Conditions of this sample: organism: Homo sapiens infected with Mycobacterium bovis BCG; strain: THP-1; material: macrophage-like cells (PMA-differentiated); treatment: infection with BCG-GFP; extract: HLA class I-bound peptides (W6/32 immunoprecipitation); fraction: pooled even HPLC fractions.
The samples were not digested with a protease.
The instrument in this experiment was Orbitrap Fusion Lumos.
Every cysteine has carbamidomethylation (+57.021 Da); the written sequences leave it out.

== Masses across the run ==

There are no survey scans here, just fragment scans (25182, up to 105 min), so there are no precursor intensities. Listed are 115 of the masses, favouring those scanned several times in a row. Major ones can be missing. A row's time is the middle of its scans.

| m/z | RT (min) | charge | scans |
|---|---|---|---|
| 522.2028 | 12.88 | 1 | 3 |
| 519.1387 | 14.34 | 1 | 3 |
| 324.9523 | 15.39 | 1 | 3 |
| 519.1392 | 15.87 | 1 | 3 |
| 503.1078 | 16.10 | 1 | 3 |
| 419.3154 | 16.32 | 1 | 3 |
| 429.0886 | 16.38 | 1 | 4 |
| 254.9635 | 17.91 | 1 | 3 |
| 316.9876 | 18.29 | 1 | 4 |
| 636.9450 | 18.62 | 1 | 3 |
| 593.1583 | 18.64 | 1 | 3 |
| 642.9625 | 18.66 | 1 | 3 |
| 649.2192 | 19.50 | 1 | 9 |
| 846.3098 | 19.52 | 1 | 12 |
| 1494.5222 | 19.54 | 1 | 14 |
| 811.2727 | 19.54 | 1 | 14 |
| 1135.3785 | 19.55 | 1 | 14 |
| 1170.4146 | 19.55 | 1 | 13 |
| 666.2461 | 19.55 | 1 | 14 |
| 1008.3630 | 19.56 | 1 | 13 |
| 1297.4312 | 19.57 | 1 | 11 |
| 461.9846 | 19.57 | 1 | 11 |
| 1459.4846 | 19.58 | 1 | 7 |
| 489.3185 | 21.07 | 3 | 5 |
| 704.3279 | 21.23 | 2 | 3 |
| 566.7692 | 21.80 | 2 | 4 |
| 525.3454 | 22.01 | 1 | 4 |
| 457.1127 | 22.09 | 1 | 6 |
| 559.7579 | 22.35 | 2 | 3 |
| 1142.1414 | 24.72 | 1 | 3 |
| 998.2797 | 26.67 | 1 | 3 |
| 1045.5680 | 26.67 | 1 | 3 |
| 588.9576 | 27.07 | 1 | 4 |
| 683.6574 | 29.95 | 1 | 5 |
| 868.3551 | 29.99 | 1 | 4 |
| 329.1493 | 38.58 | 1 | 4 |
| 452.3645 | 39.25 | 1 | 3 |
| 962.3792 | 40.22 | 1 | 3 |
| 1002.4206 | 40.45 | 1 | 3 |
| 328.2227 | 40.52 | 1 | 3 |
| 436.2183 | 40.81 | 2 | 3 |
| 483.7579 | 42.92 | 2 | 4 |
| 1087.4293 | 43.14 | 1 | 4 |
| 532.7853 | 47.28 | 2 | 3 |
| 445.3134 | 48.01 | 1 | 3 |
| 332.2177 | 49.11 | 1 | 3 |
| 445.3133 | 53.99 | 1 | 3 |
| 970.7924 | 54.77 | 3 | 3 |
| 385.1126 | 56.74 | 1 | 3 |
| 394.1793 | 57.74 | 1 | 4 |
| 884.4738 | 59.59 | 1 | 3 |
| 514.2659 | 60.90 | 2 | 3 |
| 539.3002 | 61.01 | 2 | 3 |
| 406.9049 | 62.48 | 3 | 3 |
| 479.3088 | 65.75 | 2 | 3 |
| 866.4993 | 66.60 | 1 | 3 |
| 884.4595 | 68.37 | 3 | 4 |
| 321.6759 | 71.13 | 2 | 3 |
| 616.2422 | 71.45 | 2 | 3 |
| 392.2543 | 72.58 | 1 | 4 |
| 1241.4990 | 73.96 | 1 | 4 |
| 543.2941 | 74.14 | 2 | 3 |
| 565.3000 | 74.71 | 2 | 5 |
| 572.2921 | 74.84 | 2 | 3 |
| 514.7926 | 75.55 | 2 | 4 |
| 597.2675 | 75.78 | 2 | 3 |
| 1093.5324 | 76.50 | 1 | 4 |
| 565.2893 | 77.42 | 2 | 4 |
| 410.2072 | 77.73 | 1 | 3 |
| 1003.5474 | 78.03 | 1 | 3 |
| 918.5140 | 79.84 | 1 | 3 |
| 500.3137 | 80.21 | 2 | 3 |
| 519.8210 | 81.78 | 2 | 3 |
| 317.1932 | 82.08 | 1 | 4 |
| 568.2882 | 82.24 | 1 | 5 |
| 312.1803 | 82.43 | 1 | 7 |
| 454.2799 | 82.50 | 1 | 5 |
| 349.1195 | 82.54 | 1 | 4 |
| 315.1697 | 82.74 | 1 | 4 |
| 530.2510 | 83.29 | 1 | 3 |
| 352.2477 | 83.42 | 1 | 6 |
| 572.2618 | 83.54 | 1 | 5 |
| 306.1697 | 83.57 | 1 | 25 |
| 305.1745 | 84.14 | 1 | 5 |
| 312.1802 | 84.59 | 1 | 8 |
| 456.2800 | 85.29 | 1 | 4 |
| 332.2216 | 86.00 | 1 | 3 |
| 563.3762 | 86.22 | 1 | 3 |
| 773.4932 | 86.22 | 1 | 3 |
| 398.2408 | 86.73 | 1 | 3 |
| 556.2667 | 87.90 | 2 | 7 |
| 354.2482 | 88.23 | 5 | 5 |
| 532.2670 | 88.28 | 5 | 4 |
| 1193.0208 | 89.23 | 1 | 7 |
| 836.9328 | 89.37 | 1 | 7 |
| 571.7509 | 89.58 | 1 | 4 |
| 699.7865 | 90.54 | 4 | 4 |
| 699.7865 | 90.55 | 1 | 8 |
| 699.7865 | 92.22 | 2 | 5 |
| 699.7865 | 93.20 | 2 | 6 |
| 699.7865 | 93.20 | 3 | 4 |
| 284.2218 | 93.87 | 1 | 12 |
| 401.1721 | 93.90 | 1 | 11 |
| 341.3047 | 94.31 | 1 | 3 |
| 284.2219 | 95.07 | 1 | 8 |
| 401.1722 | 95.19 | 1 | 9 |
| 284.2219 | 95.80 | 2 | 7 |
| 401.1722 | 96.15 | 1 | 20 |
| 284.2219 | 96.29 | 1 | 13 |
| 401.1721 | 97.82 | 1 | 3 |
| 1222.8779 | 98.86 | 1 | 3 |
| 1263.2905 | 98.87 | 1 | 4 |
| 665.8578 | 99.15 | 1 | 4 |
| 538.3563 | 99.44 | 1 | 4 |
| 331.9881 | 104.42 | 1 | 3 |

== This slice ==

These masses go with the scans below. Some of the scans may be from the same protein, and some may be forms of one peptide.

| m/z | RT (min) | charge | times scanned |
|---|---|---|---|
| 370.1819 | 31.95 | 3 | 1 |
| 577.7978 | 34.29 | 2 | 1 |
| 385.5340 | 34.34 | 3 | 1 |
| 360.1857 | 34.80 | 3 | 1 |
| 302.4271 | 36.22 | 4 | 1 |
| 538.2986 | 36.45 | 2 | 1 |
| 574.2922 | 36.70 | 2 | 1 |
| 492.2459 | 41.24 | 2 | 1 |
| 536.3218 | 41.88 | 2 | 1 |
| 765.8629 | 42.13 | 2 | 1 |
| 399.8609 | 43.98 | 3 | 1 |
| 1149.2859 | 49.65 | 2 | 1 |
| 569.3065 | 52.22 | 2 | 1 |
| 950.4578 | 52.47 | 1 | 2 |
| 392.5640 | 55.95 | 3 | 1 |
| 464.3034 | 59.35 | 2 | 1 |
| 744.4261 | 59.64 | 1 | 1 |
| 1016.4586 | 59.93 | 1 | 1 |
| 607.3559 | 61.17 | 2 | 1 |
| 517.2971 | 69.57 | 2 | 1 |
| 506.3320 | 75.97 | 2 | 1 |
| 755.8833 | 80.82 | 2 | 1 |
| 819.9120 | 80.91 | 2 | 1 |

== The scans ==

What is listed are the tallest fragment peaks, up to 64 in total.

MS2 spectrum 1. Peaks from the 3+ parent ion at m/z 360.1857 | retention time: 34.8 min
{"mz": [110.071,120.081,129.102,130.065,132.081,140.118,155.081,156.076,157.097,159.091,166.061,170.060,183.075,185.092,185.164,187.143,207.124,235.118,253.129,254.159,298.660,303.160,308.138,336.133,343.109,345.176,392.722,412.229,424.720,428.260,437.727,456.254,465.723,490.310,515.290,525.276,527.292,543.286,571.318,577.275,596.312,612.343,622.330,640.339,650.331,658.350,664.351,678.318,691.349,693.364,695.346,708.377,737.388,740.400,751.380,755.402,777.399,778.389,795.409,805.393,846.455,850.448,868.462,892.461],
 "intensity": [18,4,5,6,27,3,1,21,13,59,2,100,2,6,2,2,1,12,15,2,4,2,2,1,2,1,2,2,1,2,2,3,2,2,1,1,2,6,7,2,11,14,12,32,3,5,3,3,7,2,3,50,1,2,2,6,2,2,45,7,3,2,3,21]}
Matched peaks: none
Matches: unknown

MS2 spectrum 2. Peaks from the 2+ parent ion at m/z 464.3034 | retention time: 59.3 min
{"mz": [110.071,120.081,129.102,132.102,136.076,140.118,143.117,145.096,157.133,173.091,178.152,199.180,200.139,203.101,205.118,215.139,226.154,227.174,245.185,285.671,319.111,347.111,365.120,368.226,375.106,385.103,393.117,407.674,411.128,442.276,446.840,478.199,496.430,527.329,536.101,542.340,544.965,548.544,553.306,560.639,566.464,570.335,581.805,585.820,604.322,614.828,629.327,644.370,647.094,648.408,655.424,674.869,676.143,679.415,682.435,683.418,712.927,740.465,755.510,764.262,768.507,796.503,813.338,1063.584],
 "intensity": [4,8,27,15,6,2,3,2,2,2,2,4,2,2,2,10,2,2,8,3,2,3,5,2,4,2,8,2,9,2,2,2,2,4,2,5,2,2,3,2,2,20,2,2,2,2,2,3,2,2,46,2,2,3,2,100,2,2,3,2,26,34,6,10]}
Matched peaks: none
Matches: unidentified

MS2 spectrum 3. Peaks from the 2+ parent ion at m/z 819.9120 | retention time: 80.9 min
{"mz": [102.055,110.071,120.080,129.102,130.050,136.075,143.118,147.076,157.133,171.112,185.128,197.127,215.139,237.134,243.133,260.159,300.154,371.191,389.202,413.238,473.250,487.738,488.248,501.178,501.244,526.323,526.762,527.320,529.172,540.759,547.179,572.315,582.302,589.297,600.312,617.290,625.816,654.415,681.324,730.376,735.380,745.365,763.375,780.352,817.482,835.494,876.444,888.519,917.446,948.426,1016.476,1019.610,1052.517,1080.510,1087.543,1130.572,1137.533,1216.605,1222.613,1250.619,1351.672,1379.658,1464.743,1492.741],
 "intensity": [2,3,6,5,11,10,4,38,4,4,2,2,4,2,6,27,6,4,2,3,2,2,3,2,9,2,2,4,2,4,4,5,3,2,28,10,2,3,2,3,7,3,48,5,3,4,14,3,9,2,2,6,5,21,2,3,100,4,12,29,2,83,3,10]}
Matched peaks: 147.076 -> y1 | 260.159 -> y2 | 389.202 -> y3 | 876.444 -> y8 | 501.244 -> b4 | 600.312 -> b5 | 763.375 -> b6 | 917.446 -> b8 | 1080.510 -> b9 | 540.759 -> b9 2+ | 1137.533 -> b10 | 1250.619 -> b11 | 625.816 -> b11 2+ | 1379.658 -> b12 | 1492.741 -> b13 | 130.050 -> y1-NH3 | 243.133 -> y2-NH3 | 371.191 -> y3-H2O | 582.302 -> b5-H2O | 745.365 -> b6-H2O | 681.324 -> b12-H2O 2+ | 473.250 -> a4 | 572.315 -> a5 | 735.380 -> a6 | 1052.517 -> a9 | 1222.613 -> a11 | 1351.672 -> a12 | 1464.743 -> a13 | 143.118 -> internal-GI-CO | 171.112 -> internal-GI | 237.134 -> internal-HV | 300.154 -> internal-GIE | 413.238 -> internal-GIEI | 488.248 -> internal-PGYGI | 617.290 -> internal-PGYGIE | 102.055 -> imm(E) | 110.071 -> imm(H) | 136.075 -> imm(Y)
Matches:
- YSIHVYPGYGIEIQ: 0.99
From: Seizure 6-like protein 2 (SEZ6L2, Q6UXD5, Homo sapiens)

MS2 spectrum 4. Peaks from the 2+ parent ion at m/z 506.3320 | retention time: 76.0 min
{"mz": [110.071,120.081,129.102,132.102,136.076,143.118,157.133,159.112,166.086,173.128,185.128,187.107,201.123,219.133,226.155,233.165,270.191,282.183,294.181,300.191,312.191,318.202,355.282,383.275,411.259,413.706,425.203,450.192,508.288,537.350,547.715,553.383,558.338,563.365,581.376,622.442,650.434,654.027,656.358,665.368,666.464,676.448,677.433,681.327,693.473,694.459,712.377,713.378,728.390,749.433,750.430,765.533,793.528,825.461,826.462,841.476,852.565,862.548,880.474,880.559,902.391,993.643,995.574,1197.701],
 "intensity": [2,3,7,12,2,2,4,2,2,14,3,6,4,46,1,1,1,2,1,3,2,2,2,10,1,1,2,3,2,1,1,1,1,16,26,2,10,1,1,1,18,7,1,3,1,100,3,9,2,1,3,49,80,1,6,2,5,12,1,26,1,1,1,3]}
Matched peaks: 132.102 -> y1 | 219.133 -> y2 | 318.202 -> y3 | 270.191 -> b2 | 383.275 -> b3 | 581.376 -> b5 | 694.459 -> b6 | 793.528 -> b7 | 880.559 -> b8 | 201.123 -> y2-H2O | 300.191 -> y3-H2O | 563.365 -> b5-H2O | 282.183 -> b5-H2O 2+ | 676.448 -> b6-H2O | 677.433 -> b6-NH3 | 862.548 -> b8-H2O | 355.282 -> a3 | 553.383 -> a5 | 666.464 -> a6 | 765.533 -> a7 | 852.565 -> a8 | 159.112 -> internal-VS-CO | 187.107 -> internal-VS | 294.181 -> internal-IPT-H2O | 312.191 -> internal-IPT | 411.259 -> internal-PTLV
Matches:
- RLIPTLVSI: 0.99
From: Importin-9 (IPO9, Q96P70, Homo sapiens)

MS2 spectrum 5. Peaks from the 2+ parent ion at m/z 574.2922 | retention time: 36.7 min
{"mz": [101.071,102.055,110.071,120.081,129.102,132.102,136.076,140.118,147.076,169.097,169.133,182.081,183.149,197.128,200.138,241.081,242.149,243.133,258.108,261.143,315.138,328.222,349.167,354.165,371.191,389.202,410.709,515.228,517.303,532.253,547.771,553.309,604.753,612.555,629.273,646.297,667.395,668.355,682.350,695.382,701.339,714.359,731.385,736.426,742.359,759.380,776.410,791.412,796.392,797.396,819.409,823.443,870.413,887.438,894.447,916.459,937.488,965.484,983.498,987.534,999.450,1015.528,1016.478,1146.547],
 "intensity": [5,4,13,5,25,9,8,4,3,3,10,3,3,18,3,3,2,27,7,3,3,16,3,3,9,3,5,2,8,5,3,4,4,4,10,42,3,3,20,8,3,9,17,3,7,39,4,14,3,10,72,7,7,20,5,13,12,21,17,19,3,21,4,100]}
Matched peaks: 132.102 -> y1 | 261.143 -> y2 | 389.202 -> y3 | 532.253 -> b4 | 646.297 -> b5 | 759.380 -> b6 | 887.438 -> b7 | 1016.478 -> b8 | 243.133 -> y2-H2O | 371.191 -> y3-H2O | 515.228 -> b4-NH3 | 629.273 -> b5-NH3 | 315.138 -> b5-NH3 2+ | 695.382 -> b6-CH4SO | 742.359 -> b6-NH3 | 823.443 -> b7-CH4SO | 870.413 -> b7-NH3 | 999.450 -> b8-NH3 | 731.385 -> a6 | 101.071 -> imm(Q) | 102.055 -> imm(E)
Matches:
- KM(ox)QQNIQEL: 0.99
From: Myosin-9 (MYH9, P35579, Homo sapiens)

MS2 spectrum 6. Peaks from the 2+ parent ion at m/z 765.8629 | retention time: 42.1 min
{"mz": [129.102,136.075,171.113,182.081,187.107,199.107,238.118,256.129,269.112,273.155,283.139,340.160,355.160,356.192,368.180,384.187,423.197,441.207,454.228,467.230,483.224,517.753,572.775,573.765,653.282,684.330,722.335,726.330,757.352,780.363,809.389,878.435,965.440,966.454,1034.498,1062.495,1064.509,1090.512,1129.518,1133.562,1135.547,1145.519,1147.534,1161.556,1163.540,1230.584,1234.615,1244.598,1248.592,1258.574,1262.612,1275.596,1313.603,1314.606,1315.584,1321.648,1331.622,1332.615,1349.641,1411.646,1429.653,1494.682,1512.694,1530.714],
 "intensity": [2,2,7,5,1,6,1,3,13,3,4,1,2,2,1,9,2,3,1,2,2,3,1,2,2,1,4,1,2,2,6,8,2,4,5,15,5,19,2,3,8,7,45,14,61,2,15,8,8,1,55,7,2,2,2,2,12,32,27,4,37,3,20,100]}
Matched peaks: 182.081 -> y1 | 269.112 -> y2 | 368.180 -> y3 | 722.335 -> y6 | 878.435 -> y7 | 1090.512 -> y9 | 1147.534 -> y10 | 1275.596 -> y11 | 1332.615 -> y12 | 199.107 -> b2 | 256.129 -> b3 | 384.187 -> b4 | 441.207 -> b5 | 653.282 -> b7 | 809.389 -> b8 | 1034.498 -> b10 | 517.753 -> b10 2+ | 1163.540 -> b11 | 1262.612 -> b12 | 1349.641 -> b13 | 1129.518 -> y10-H2O | 1258.574 -> y11-NH3 | 1314.606 -> y12-H2O | 1315.584 -> y12-NH3 | 1411.646 -> y13-H2O | 238.118 -> b3-H2O | 423.197 -> b5-H2O | 573.765 -> b11-NH3 2+ | 1244.598 -> b12-H2O | 1331.622 -> b13-H2O | 171.113 -> a2 | 356.192 -> a4 | 1135.547 -> a11 | 1234.615 -> a12 | 1321.648 -> a13 | 757.352 -> prec-NH3 2+ | 1530.714 -> prec | 187.107 -> internal-VS | 283.139 -> internal-PGQ | 340.160 -> internal-PGQG | 355.160 -> internal-PQE | 454.228 -> internal-PQEV | 136.075 -> imm(Y)
Matches:
- TPGQGPDRPQEVSY: 0.99
From: Glycogen synthase kinase-3 beta (GSK3B, P49841, Homo sapiens)

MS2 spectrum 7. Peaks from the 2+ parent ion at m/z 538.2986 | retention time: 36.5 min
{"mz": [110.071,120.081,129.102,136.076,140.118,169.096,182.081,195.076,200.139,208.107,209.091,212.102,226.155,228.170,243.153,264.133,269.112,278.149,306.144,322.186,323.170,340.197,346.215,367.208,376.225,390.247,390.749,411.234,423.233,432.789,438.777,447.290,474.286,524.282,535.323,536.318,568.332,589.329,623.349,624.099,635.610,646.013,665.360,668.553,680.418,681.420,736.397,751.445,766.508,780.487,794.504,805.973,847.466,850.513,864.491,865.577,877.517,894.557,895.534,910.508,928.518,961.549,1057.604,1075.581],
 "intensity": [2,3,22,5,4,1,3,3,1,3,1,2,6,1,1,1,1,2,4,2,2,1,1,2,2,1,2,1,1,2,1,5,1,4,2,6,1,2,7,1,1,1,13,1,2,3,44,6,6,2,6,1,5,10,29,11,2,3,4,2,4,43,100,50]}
Matched peaks: 322.186 -> y2 | 423.233 -> y3 | 536.318 -> y4 | 665.360 -> y5 | 736.397 -> y6 | 864.491 -> y7 | 961.549 -> y8 | 212.102 -> b2 | 340.197 -> b3 | 411.234 -> b4 | 910.508 -> b8 | 847.466 -> y7-NH3 | 195.076 -> b2-NH3 | 323.170 -> b3-NH3 | 1075.581 -> prec | 120.081 -> imm(F)
Matches:
- NPKAEITRF: 0.99
From: WW domain-binding protein 11 (WBP11, Q9Y2W2, Homo sapiens)

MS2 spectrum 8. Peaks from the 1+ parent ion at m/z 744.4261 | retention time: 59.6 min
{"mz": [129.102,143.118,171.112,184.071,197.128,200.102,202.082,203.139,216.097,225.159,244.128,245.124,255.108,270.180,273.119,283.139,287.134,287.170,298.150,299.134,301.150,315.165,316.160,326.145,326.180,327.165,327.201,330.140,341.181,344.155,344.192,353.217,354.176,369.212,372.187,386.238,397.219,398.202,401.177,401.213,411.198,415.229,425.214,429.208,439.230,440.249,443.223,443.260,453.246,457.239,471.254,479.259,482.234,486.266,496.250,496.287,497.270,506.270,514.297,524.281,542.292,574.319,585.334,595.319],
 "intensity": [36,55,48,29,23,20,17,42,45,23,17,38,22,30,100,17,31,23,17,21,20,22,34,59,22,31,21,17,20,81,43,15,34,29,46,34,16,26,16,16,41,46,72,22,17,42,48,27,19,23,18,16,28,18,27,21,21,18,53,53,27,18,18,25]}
Matched peaks: 203.139 -> y2 | 574.319 -> y7 | 171.112 -> b2 | 270.180 -> b3 | 327.201 -> b4 | 471.254 -> b6 | 542.292 -> b7 | 457.239 -> y6-H2O | 453.246 -> b6-H2O | 524.281 -> b7-H2O | 595.319 -> b8-H2O | 143.118 -> a2 | 443.260 -> a6 | 514.297 -> a7
Matches:
- GIVGSGAAL: 0.80
- GIVGGSAAL: 0.10
From: V-type proton ATPase 21 kDa proteolipid subunit c'' (ATP6V0B, Q99437, Homo sapiens), if the peptide is right
Probably co-isolated: TGGVGAVAL, charge 1, m/z 744.43; its peaks: 216.097 -> b3 | 315.165 -> b4 | 372.187 -> b5 | 443.223 -> b6

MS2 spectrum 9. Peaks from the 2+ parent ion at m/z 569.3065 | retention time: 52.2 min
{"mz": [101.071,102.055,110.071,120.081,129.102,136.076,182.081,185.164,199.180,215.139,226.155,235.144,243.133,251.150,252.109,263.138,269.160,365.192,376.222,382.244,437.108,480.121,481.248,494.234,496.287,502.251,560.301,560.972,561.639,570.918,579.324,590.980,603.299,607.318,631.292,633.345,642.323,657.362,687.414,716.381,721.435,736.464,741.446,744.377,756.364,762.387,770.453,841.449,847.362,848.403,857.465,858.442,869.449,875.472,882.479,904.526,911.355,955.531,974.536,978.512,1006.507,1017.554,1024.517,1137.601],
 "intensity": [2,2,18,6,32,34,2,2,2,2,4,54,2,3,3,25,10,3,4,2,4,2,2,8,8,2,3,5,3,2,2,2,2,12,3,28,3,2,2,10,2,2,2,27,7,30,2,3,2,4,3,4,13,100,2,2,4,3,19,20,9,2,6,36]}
Matched peaks: 269.160 -> y2 | 382.244 -> y3 | 496.287 -> y4 | 633.345 -> y5 | 762.387 -> y6 | 875.472 -> y7 | 974.536 -> y8 | 263.138 -> b2 | 376.222 -> b3 | 642.323 -> b5 | 756.364 -> b6 | 869.449 -> b7 | 1006.507 -> b8 | 251.150 -> y2-H2O | 744.377 -> y6-H2O | 857.465 -> y7-H2O | 858.442 -> y7-NH3 | 235.144 -> a2 | 841.449 -> a7 | 978.512 -> a8 | 560.301 -> prec-H2O 2+ | 1137.601 -> prec | 215.139 -> internal-LE-CO | 243.133 -> internal-LE | 252.109 -> internal-HN | 365.192 -> internal-HNL | 494.234 -> internal-LEHN | 502.251 -> internal-HNLH | 102.055 -> imm(E) | 110.071 -> imm(H) | 136.076 -> imm(Y)
Matches:
- YVLEHNLHL: 0.99
From: Mediator of RNA polymerase II transcription subunit 17 (MED17, Q9NVC6, Homo sapiens)

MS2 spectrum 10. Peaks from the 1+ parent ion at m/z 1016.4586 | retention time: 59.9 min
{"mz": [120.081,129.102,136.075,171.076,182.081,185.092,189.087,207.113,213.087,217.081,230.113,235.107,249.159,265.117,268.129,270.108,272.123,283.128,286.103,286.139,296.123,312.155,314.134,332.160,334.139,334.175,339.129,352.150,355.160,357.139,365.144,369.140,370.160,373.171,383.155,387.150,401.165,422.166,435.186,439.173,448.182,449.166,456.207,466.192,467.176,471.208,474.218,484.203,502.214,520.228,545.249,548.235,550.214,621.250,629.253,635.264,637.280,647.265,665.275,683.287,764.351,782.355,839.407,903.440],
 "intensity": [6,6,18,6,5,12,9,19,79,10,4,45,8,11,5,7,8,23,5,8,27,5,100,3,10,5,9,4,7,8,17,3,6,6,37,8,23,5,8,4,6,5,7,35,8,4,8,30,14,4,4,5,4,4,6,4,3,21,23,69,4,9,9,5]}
Matched peaks: 182.081 -> y1 | 283.128 -> y2 | 370.160 -> y3 | 471.208 -> y4 | 683.287 -> y6 | 782.355 -> y7 | 235.107 -> b2 | 334.175 -> b3 | 265.117 -> y2-H2O | 352.150 -> y3-H2O | 665.275 -> y6-H2O | 764.351 -> y7-H2O | 207.113 -> a2 | 296.123 -> internal-PDT-H2O | 312.155 -> internal-VPD | 314.134 -> internal-PDT | 401.165 -> internal-PDTS | 502.214 -> internal-PDTST | 136.075 -> imm(Y)
Matches:
- YAVPDTSTY: 0.99
From: RNA-binding protein 5 (RBM5, P52756, Homo sapiens)

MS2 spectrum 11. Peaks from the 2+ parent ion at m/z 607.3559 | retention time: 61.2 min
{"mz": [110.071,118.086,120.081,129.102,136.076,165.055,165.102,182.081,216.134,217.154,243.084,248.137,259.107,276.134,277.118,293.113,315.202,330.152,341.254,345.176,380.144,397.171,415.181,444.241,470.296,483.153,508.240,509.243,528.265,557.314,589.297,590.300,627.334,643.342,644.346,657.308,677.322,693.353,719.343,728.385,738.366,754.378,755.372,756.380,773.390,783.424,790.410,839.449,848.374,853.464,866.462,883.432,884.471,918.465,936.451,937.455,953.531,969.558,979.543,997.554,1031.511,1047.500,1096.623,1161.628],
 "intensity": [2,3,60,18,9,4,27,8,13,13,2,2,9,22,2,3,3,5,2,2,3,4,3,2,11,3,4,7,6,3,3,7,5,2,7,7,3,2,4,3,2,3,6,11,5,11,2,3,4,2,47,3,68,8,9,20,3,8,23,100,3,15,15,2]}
Matched peaks: 118.086 -> y1 | 217.154 -> y2 | 341.254 -> b3 | 470.296 -> b4 | 783.424 -> b7 | 884.471 -> b8 | 997.554 -> b9 | 1096.623 -> b10 | 866.462 -> b8-H2O | 979.543 -> b9-H2O | 969.558 -> a9 | 415.181 -> internal-PSET | 528.265 -> internal-PSETL | 627.334 -> internal-PSETLV
Matches:
- KVLEPSETLVV: 0.95
From: Protein SON (SON, P18583, Homo sapiens)

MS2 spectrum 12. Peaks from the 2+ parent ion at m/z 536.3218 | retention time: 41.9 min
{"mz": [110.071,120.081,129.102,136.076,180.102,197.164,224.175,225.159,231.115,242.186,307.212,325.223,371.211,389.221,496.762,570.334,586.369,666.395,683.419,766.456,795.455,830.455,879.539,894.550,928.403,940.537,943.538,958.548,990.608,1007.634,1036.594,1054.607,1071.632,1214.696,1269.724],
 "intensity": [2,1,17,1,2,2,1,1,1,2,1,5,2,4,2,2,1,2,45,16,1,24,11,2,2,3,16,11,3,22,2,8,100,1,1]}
Matched peaks: 586.369 -> y5 | 683.419 -> y6 | 830.455 -> y7 | 943.538 -> y8 | 242.186 -> b2 | 389.221 -> b3 | 940.537 -> b8 | 666.395 -> y6-NH3 | 766.456 -> y7-CH4SO | 879.539 -> y8-CH4SO | 224.175 -> b2-H2O | 225.159 -> b2-NH3 | 325.223 -> b3-CH4SO | 371.211 -> b3-H2O | 795.455 -> b7-NH3 | 1071.632 -> prec
Matches:
- KLM(ox)PGRIQL: 0.99
From: RNA-binding protein 47 (RBM47, A0AV96, Homo sapiens)

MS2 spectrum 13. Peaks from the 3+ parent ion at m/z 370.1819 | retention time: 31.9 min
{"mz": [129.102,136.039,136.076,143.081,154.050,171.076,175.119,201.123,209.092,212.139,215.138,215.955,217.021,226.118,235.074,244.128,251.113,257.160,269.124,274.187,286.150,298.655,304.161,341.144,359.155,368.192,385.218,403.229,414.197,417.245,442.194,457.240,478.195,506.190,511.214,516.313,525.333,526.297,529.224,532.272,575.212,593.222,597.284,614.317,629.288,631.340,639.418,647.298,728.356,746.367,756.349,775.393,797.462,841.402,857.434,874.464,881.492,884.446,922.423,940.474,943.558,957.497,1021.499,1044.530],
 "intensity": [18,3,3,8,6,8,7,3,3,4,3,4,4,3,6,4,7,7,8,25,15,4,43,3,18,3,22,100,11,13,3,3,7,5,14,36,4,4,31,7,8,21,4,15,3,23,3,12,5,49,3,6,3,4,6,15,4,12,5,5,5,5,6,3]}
Matched peaks: 274.187 -> y2 | 403.229 -> y3 | 516.313 -> y4 | 631.340 -> y5 | 746.367 -> y6 | 874.464 -> y7 | 1021.499 -> y8 | 235.074 -> b2 | 478.195 -> b4 | 593.222 -> b5 | 257.160 -> y2-NH3 | 385.218 -> y3-H2O | 614.317 -> y5-NH3 | 728.356 -> y6-H2O | 857.434 -> y7-NH3 | 957.497 -> y8-CH4SO | 171.076 -> b2-CH4SO | 414.197 -> b4-CH4SO | 529.224 -> b5-CH4SO | 575.212 -> b5-H2O | 244.128 -> internal-KD | 286.150 -> internal-ER | 359.155 -> internal-KDD | 506.190 -> internal-M(ox)KDD
Matches:
- SM(ox)KDDLERV: 0.99
From: Integrin beta-7 (ITGB7, P26010, Homo sapiens)

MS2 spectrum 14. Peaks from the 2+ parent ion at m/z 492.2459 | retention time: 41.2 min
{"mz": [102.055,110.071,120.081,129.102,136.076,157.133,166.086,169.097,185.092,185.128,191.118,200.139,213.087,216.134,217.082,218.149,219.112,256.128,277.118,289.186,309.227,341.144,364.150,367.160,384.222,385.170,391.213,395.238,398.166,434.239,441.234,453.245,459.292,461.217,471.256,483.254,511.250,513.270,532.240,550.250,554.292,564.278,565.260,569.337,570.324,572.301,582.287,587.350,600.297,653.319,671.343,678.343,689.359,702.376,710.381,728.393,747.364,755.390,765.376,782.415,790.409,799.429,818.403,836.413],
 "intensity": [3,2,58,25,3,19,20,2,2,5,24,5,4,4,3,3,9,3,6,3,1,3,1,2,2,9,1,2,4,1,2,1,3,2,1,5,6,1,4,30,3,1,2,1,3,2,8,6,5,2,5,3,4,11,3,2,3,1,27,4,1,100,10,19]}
Matched peaks: 166.086 -> y1 | 550.250 -> y5 | 678.343 -> y6 | 765.376 -> y7 | 836.413 -> y8 | 219.112 -> b2 | 434.239 -> b4 | 689.359 -> b7 | 818.403 -> b8 | 277.118 -> y2-H2O | 364.150 -> y3-H2O | 532.240 -> y5-H2O | 747.364 -> y7-H2O | 191.118 -> a2 | 790.409 -> a8 | 169.097 -> internal-PA | 216.134 -> internal-SK | 217.082 -> internal-SE | 256.128 -> internal-PAS | 384.222 -> internal-ASKP | 385.170 -> internal-PASE | 102.055 -> imm(E) | 120.081 -> imm(F)
Matches:
- FASKPASEF: 0.99
From: Integrin alpha-L (ITGAL, P20701, Homo sapiens)

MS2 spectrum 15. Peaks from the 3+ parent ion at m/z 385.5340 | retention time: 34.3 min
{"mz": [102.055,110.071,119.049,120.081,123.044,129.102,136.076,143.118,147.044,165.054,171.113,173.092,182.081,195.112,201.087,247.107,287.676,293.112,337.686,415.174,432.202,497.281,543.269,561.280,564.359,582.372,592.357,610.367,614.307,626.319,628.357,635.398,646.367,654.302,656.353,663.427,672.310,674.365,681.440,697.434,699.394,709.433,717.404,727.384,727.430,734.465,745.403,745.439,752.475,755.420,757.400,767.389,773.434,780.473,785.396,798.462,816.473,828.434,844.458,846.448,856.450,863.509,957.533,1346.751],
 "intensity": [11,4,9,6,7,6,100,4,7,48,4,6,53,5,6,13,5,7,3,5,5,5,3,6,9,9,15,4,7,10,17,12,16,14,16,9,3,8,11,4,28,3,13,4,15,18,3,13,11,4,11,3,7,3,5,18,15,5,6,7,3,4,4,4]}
Matched peaks: 182.081 -> y1 | 561.280 -> b4 | 674.365 -> b5 | 337.686 -> b5 2+ | 773.434 -> b6 | 293.112 -> y2-H2O | 415.174 -> b3-H2O | 497.281 -> b4-CH4SO | 543.269 -> b4-H2O | 610.367 -> b5-CH4SO | 656.353 -> b5-H2O | 709.433 -> b6-CH4SO | 755.420 -> b6-H2O | 780.473 -> b7-CH4SO | 102.055 -> a1 | 646.367 -> a5 | 745.439 -> a6 | 136.076 -> imm(Y)
Matches:
- EM(ox)RKIVAEY: 0.99
From: Transforming acidic coiled-coil-containing protein 1 (TACC1, O75410, Homo sapiens) (or a close relative)

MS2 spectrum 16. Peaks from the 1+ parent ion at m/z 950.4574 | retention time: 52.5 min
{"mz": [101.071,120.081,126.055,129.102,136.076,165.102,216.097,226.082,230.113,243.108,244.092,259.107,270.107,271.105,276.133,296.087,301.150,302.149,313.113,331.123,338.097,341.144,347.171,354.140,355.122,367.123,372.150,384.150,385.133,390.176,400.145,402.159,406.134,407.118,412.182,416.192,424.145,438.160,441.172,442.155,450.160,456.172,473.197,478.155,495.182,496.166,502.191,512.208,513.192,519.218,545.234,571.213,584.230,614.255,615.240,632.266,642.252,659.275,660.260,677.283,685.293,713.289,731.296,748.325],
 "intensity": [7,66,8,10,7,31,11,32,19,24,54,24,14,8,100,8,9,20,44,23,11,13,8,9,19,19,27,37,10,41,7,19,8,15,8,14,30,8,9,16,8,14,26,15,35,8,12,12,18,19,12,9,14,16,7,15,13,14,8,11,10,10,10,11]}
Matched peaks: 276.133 -> b2 | 390.176 -> b3 | 519.218 -> b4 | 677.283 -> b6 | 748.325 -> b7 | 502.191 -> b4-NH3 | 659.275 -> b6-H2O | 660.260 -> b6-NH3 | 731.296 -> b7-NH3 | 230.113 -> internal-SAA | 301.150 -> internal-SAAA | 313.113 -> internal-NES-H2O | 331.123 -> internal-NES | 354.140 -> internal-QNE-H2O | 372.150 -> internal-QNE | 402.159 -> internal-NESA | 101.071 -> imm(Q) | 120.081 -> imm(F)
Matches:
- FQNESAAAL: 0.85
- FQNETGIAA: 0.05
From: Importin-9 (IPO9, Q96P70, Homo sapiens)

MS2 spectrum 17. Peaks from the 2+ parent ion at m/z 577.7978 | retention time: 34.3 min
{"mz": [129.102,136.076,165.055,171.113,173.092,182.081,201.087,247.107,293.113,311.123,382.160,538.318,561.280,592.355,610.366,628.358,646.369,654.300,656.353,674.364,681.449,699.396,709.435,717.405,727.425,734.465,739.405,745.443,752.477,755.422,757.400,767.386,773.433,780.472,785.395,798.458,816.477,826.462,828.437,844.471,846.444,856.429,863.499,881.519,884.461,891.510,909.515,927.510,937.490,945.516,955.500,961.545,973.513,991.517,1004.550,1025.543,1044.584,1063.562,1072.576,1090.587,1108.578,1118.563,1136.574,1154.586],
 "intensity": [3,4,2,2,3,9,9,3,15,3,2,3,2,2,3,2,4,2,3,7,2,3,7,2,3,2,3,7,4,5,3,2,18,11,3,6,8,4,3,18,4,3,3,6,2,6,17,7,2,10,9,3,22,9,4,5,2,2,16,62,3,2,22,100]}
Same neutral mass as scan 15, in a different charge state and at about the same time. The peaks in common include that scan's b4, b5, b6 and y1.
Matched peaks: 182.081 -> y1 | 311.123 -> y2 | 382.160 -> y3 | 1025.543 -> y8 | 561.280 -> b4 | 674.364 -> b5 | 773.433 -> b6 | 844.471 -> b7 | 973.513 -> b8 | 293.113 -> y2-H2O | 961.545 -> y8-CH4SO | 610.366 -> b5-CH4SO | 656.353 -> b5-H2O | 709.435 -> b6-CH4SO | 755.422 -> b6-H2O | 780.472 -> b7-CH4SO | 826.462 -> b7-H2O | 909.515 -> b8-CH4SO | 955.500 -> b8-H2O | 646.369 -> a5 | 816.477 -> a7 | 945.516 -> a8 | 1154.586 -> prec | 136.076 -> imm(Y)
Matches:
- EM(ox)RKIVAEY: 0.99
From: Transforming acidic coiled-coil-containing protein 1 (TACC1, O75410, Homo sapiens) (or a close relative)

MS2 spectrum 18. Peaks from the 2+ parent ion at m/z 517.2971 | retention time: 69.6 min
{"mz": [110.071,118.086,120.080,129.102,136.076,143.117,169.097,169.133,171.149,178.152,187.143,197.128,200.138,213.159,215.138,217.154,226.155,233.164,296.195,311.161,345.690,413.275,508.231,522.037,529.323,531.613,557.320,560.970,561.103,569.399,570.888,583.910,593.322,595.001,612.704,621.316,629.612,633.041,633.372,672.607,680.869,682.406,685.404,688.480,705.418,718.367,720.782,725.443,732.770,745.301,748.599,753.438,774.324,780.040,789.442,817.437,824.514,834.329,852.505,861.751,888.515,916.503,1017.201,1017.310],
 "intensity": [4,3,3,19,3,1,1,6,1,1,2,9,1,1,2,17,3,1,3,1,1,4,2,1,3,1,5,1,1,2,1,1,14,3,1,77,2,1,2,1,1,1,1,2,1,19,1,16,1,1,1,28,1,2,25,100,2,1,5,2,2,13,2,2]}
Matched peaks: 118.086 -> y1 | 217.154 -> y2 | 413.275 -> y4 | 508.231 -> b4 | 621.316 -> b5 | 311.161 -> b5 2+ | 718.367 -> b6 | 817.437 -> b7 | 916.503 -> b8 | 557.320 -> b5-CH4SO | 753.438 -> b7-CH4SO | 852.505 -> b8-CH4SO | 593.322 -> a5 | 789.442 -> a7 | 888.515 -> a8 | 169.133 -> internal-PV-CO | 197.128 -> internal-PV | 296.195 -> internal-PVV | 120.080 -> imm(F)
Matches:
- RM(ox)FGIPVVV: 0.90
From: C-1-tetrahydrofolate synthase, cytoplasmic (MTHFD1, P11586, Homo sapiens)

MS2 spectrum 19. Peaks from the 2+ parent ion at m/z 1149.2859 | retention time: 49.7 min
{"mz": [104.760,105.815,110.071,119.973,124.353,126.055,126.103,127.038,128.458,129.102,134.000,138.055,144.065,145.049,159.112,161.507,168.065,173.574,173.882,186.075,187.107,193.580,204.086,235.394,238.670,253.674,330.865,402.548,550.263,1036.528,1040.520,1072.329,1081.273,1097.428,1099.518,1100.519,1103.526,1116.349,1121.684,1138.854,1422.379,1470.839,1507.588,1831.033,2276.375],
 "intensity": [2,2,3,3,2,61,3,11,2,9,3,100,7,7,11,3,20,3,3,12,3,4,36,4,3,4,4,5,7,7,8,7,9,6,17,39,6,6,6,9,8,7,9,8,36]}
Matched peaks: none
Matches: unidentified

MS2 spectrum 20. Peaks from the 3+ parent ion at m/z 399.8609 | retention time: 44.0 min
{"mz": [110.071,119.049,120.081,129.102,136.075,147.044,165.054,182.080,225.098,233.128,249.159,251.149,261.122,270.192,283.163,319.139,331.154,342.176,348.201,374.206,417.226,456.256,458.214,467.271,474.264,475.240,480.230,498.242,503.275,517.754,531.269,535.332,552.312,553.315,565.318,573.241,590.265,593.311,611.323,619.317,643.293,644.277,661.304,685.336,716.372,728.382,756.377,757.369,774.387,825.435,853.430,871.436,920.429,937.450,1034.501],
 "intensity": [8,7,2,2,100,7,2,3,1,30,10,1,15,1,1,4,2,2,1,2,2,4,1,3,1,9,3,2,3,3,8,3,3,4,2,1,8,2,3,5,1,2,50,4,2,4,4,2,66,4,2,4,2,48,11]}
Matched peaks: 182.080 -> y1 | 319.139 -> y2 | 475.240 -> y3 | 590.265 -> y4 | 661.304 -> y5 | 331.154 -> y5 2+ | 774.387 -> y6 | 937.450 -> y7 | 1034.501 -> y8 | 517.754 -> y8 2+ | 261.122 -> b2 | 458.214 -> y3-NH3 | 573.241 -> y4-NH3 | 643.293 -> y5-H2O | 644.277 -> y5-NH3 | 756.377 -> y6-H2O | 920.429 -> y7-NH3 | 233.128 -> a2 | 374.206 -> internal-PYL | 456.256 -> internal-LADR | 480.230 -> internal-ADRH | 716.372 -> internal-PYLADR | 110.071 -> imm(H) | 136.075 -> imm(Y)
Matches:
- YPYLADRHY: 0.99
From: RNA-binding protein 7 (RBM7, Q9Y580, Homo sapiens)

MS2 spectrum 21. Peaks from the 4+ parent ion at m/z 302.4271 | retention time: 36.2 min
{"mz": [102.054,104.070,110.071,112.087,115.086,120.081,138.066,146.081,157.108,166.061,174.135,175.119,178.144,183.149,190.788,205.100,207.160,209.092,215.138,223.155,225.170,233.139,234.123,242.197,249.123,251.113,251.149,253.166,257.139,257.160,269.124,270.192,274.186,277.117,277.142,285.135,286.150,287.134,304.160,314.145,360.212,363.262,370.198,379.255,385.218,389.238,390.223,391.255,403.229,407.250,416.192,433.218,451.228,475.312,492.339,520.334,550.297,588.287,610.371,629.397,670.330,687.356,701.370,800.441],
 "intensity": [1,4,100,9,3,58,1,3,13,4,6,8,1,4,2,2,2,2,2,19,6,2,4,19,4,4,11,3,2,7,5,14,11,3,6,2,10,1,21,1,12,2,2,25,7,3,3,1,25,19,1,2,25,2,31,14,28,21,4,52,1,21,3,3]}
Matched peaks: 274.186 -> y2 | 403.229 -> y3 | 550.297 -> y4 | 687.356 -> y5 | 800.441 -> y6 | 270.192 -> b2 | 407.250 -> b3 | 520.334 -> b4 | 257.160 -> y2-NH3 | 385.218 -> y3-H2O | 670.330 -> y5-NH3 | 253.166 -> b2-NH3 | 389.238 -> b3-H2O | 390.223 -> b3-NH3 | 242.197 -> a2 | 379.255 -> a3 | 492.339 -> a4 | 223.155 -> internal-LH-CO | 249.123 -> internal-FE-CO | 251.149 -> internal-LH | 257.139 -> internal-HF-CO | 277.117 -> internal-FE | 285.135 -> internal-HF | 286.150 -> internal-ER | 433.218 -> internal-FER | 102.054 -> imm(E) | 110.071 -> imm(H) | 112.087 -> imm(R-NH3) | 120.081 -> imm(F)
Matches:
- RLHLHFERV: 0.99
From: Seizure 6-like protein 2 (SEZ6L2, Q6UXD5, Homo sapiens)

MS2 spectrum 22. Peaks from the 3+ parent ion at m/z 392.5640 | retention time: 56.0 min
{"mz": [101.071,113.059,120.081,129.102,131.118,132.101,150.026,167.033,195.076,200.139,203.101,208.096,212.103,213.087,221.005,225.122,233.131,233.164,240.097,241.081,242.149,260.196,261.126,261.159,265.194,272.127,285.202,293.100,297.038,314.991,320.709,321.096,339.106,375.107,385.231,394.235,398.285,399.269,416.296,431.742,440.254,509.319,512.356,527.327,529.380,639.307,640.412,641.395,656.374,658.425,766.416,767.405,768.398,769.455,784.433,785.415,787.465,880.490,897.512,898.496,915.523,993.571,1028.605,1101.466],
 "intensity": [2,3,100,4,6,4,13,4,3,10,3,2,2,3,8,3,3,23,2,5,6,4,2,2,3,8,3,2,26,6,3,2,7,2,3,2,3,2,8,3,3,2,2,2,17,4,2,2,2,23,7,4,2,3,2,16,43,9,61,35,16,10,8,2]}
Matched peaks: 132.101 -> y1 | 260.196 -> y2 | 416.296 -> y3 | 529.380 -> y4 | 265.194 -> y4 2+ | 658.425 -> y5 | 787.465 -> y6 | 394.235 -> y6 2+ | 915.523 -> y7 | 1028.605 -> y8 | 261.159 -> b2 | 398.285 -> y3-H2O | 399.269 -> y3-NH3 | 200.139 -> y3-NH3 2+ | 512.356 -> y4-NH3 | 640.412 -> y5-H2O | 641.395 -> y5-NH3 | 320.709 -> y5-H2O 2+ | 769.455 -> y6-H2O | 385.231 -> y6-H2O 2+ | 897.512 -> y7-H2O | 898.496 -> y7-NH3 | 233.164 -> a2 | 242.149 -> internal-LQ | 285.202 -> internal-RK | 527.327 -> internal-ELRK | 101.071 -> imm(Q) | 120.081 -> imm(F)
Matches:
- FLQEELRKL: 0.99
From: GRAM domain-containing protein 4 (GRAMD4, Q6IC98, Homo sapiens)

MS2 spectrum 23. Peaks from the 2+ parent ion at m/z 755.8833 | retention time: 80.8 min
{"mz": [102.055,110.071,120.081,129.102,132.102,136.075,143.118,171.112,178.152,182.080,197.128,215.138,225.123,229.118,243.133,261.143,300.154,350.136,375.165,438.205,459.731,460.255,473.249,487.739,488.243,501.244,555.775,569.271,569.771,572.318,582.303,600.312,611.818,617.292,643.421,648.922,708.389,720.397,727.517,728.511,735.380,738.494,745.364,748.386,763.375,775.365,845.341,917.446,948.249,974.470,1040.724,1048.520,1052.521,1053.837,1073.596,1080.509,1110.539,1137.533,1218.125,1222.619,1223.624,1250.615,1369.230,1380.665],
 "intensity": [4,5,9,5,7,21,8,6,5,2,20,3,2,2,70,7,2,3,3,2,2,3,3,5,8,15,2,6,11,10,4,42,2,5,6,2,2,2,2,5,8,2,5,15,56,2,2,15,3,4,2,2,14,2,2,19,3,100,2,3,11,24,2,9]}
Compared with scan 3, this peptide measures about 128.06 Da lighter. The peaks in common include that scan's b4, b5, b6, b8, b9, b10 and b11. Shifted by that mass: that scan's y2 to 132.102 (y1 here), y3 to 261.143 (y2 here), y8 to 748.386 (y7 here).
Matched peaks: 132.102 -> y1 | 261.143 -> y2 | 748.386 -> y7 | 501.244 -> b4 | 600.312 -> b5 | 763.375 -> b6 | 917.446 -> b8 | 1080.509 -> b9 | 1137.533 -> b10 | 569.271 -> b10 2+ | 1250.615 -> b11 | 243.133 -> y2-H2O | 582.303 -> b5-H2O | 745.364 -> b6-H2O | 473.249 -> a4 | 572.318 -> a5 | 735.380 -> a6 | 1052.521 -> a9 | 1222.619 -> a11 | 143.118 -> internal-GI-CO | 171.112 -> internal-GI | 300.154 -> internal-GIE | 375.165 -> internal-PGYG | 617.292 -> internal-PGYGIE | 102.055 -> imm(E) | 110.071 -> imm(H) | 136.075 -> imm(Y)
Matches:
- YSIHVYPGYGIEI: 0.99
From: Seizure 6-like protein 2 (SEZ6L2, Q6UXD5, Homo sapiens)

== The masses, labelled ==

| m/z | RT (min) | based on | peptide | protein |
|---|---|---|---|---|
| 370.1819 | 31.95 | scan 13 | SM(ox)KDDLERV | ITGB7 |
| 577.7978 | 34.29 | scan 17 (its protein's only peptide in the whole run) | EM(ox)RKIVAEY | TACC1 (or a close relative) (rests on one peptide) |
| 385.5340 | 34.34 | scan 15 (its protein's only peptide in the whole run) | EM(ox)RKIVAEY | TACC1 (or a close relative) (rests on one peptide) |
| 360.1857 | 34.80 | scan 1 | unassigned | - |
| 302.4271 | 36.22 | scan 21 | RLHLHFERV | SEZ6L2 |
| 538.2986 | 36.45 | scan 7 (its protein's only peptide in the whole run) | NPKAEITRF | WBP11 (rests on one peptide) |
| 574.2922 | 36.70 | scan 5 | KM(ox)QQNIQEL | MYH9 |
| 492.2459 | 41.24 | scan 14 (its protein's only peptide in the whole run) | FASKPASEF | ITGAL (rests on one peptide) |
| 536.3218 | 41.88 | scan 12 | KLM(ox)PGRIQL | RBM47 |
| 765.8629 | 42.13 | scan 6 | TPGQGPDRPQEVSY | GSK3B |
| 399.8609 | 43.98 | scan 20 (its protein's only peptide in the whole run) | YPYLADRHY | RBM7 (rests on one peptide) |
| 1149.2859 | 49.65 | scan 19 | unassigned | - |
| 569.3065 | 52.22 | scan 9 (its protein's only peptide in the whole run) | YVLEHNLHL | MED17 (rests on one peptide) |
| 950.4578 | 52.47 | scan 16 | FQNESAAAL | IPO9 |
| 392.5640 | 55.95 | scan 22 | FLQEELRKL | GRAMD4 |
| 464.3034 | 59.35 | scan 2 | unassigned | - |
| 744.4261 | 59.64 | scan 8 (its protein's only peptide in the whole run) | GIVGSGAAL (uncertain) | ATP6V0B, if the peptide is right (rests on one peptide) |
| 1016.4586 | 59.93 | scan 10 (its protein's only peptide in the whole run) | YAVPDTSTY | RBM5 (rests on one peptide) |
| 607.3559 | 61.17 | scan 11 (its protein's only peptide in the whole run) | KVLEPSETLVV | SON (rests on one peptide) |
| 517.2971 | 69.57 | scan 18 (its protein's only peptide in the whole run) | RM(ox)FGIPVVV | MTHFD1 (rests on one peptide) |
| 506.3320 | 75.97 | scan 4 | RLIPTLVSI | IPO9 |
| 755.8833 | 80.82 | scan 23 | YSIHVYPGYGIEI | SEZ6L2 |
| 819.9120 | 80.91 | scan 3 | YSIHVYPGYGIEIQ | SEZ6L2 |

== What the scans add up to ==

- Scans 3, 21 and 23: 3 peptides of Seizure 6-like protein 2 (SEZ6L2, Q6UXD5, Homo sapiens). These scans cover residues 204-217 and 387-395 of its 910 residues.
- Scans 4 and 16: 2 peptides of Importin-9 (IPO9, Q96P70, Homo sapiens). These scans cover residues 413-421 and 646-654 of its 1041 residues.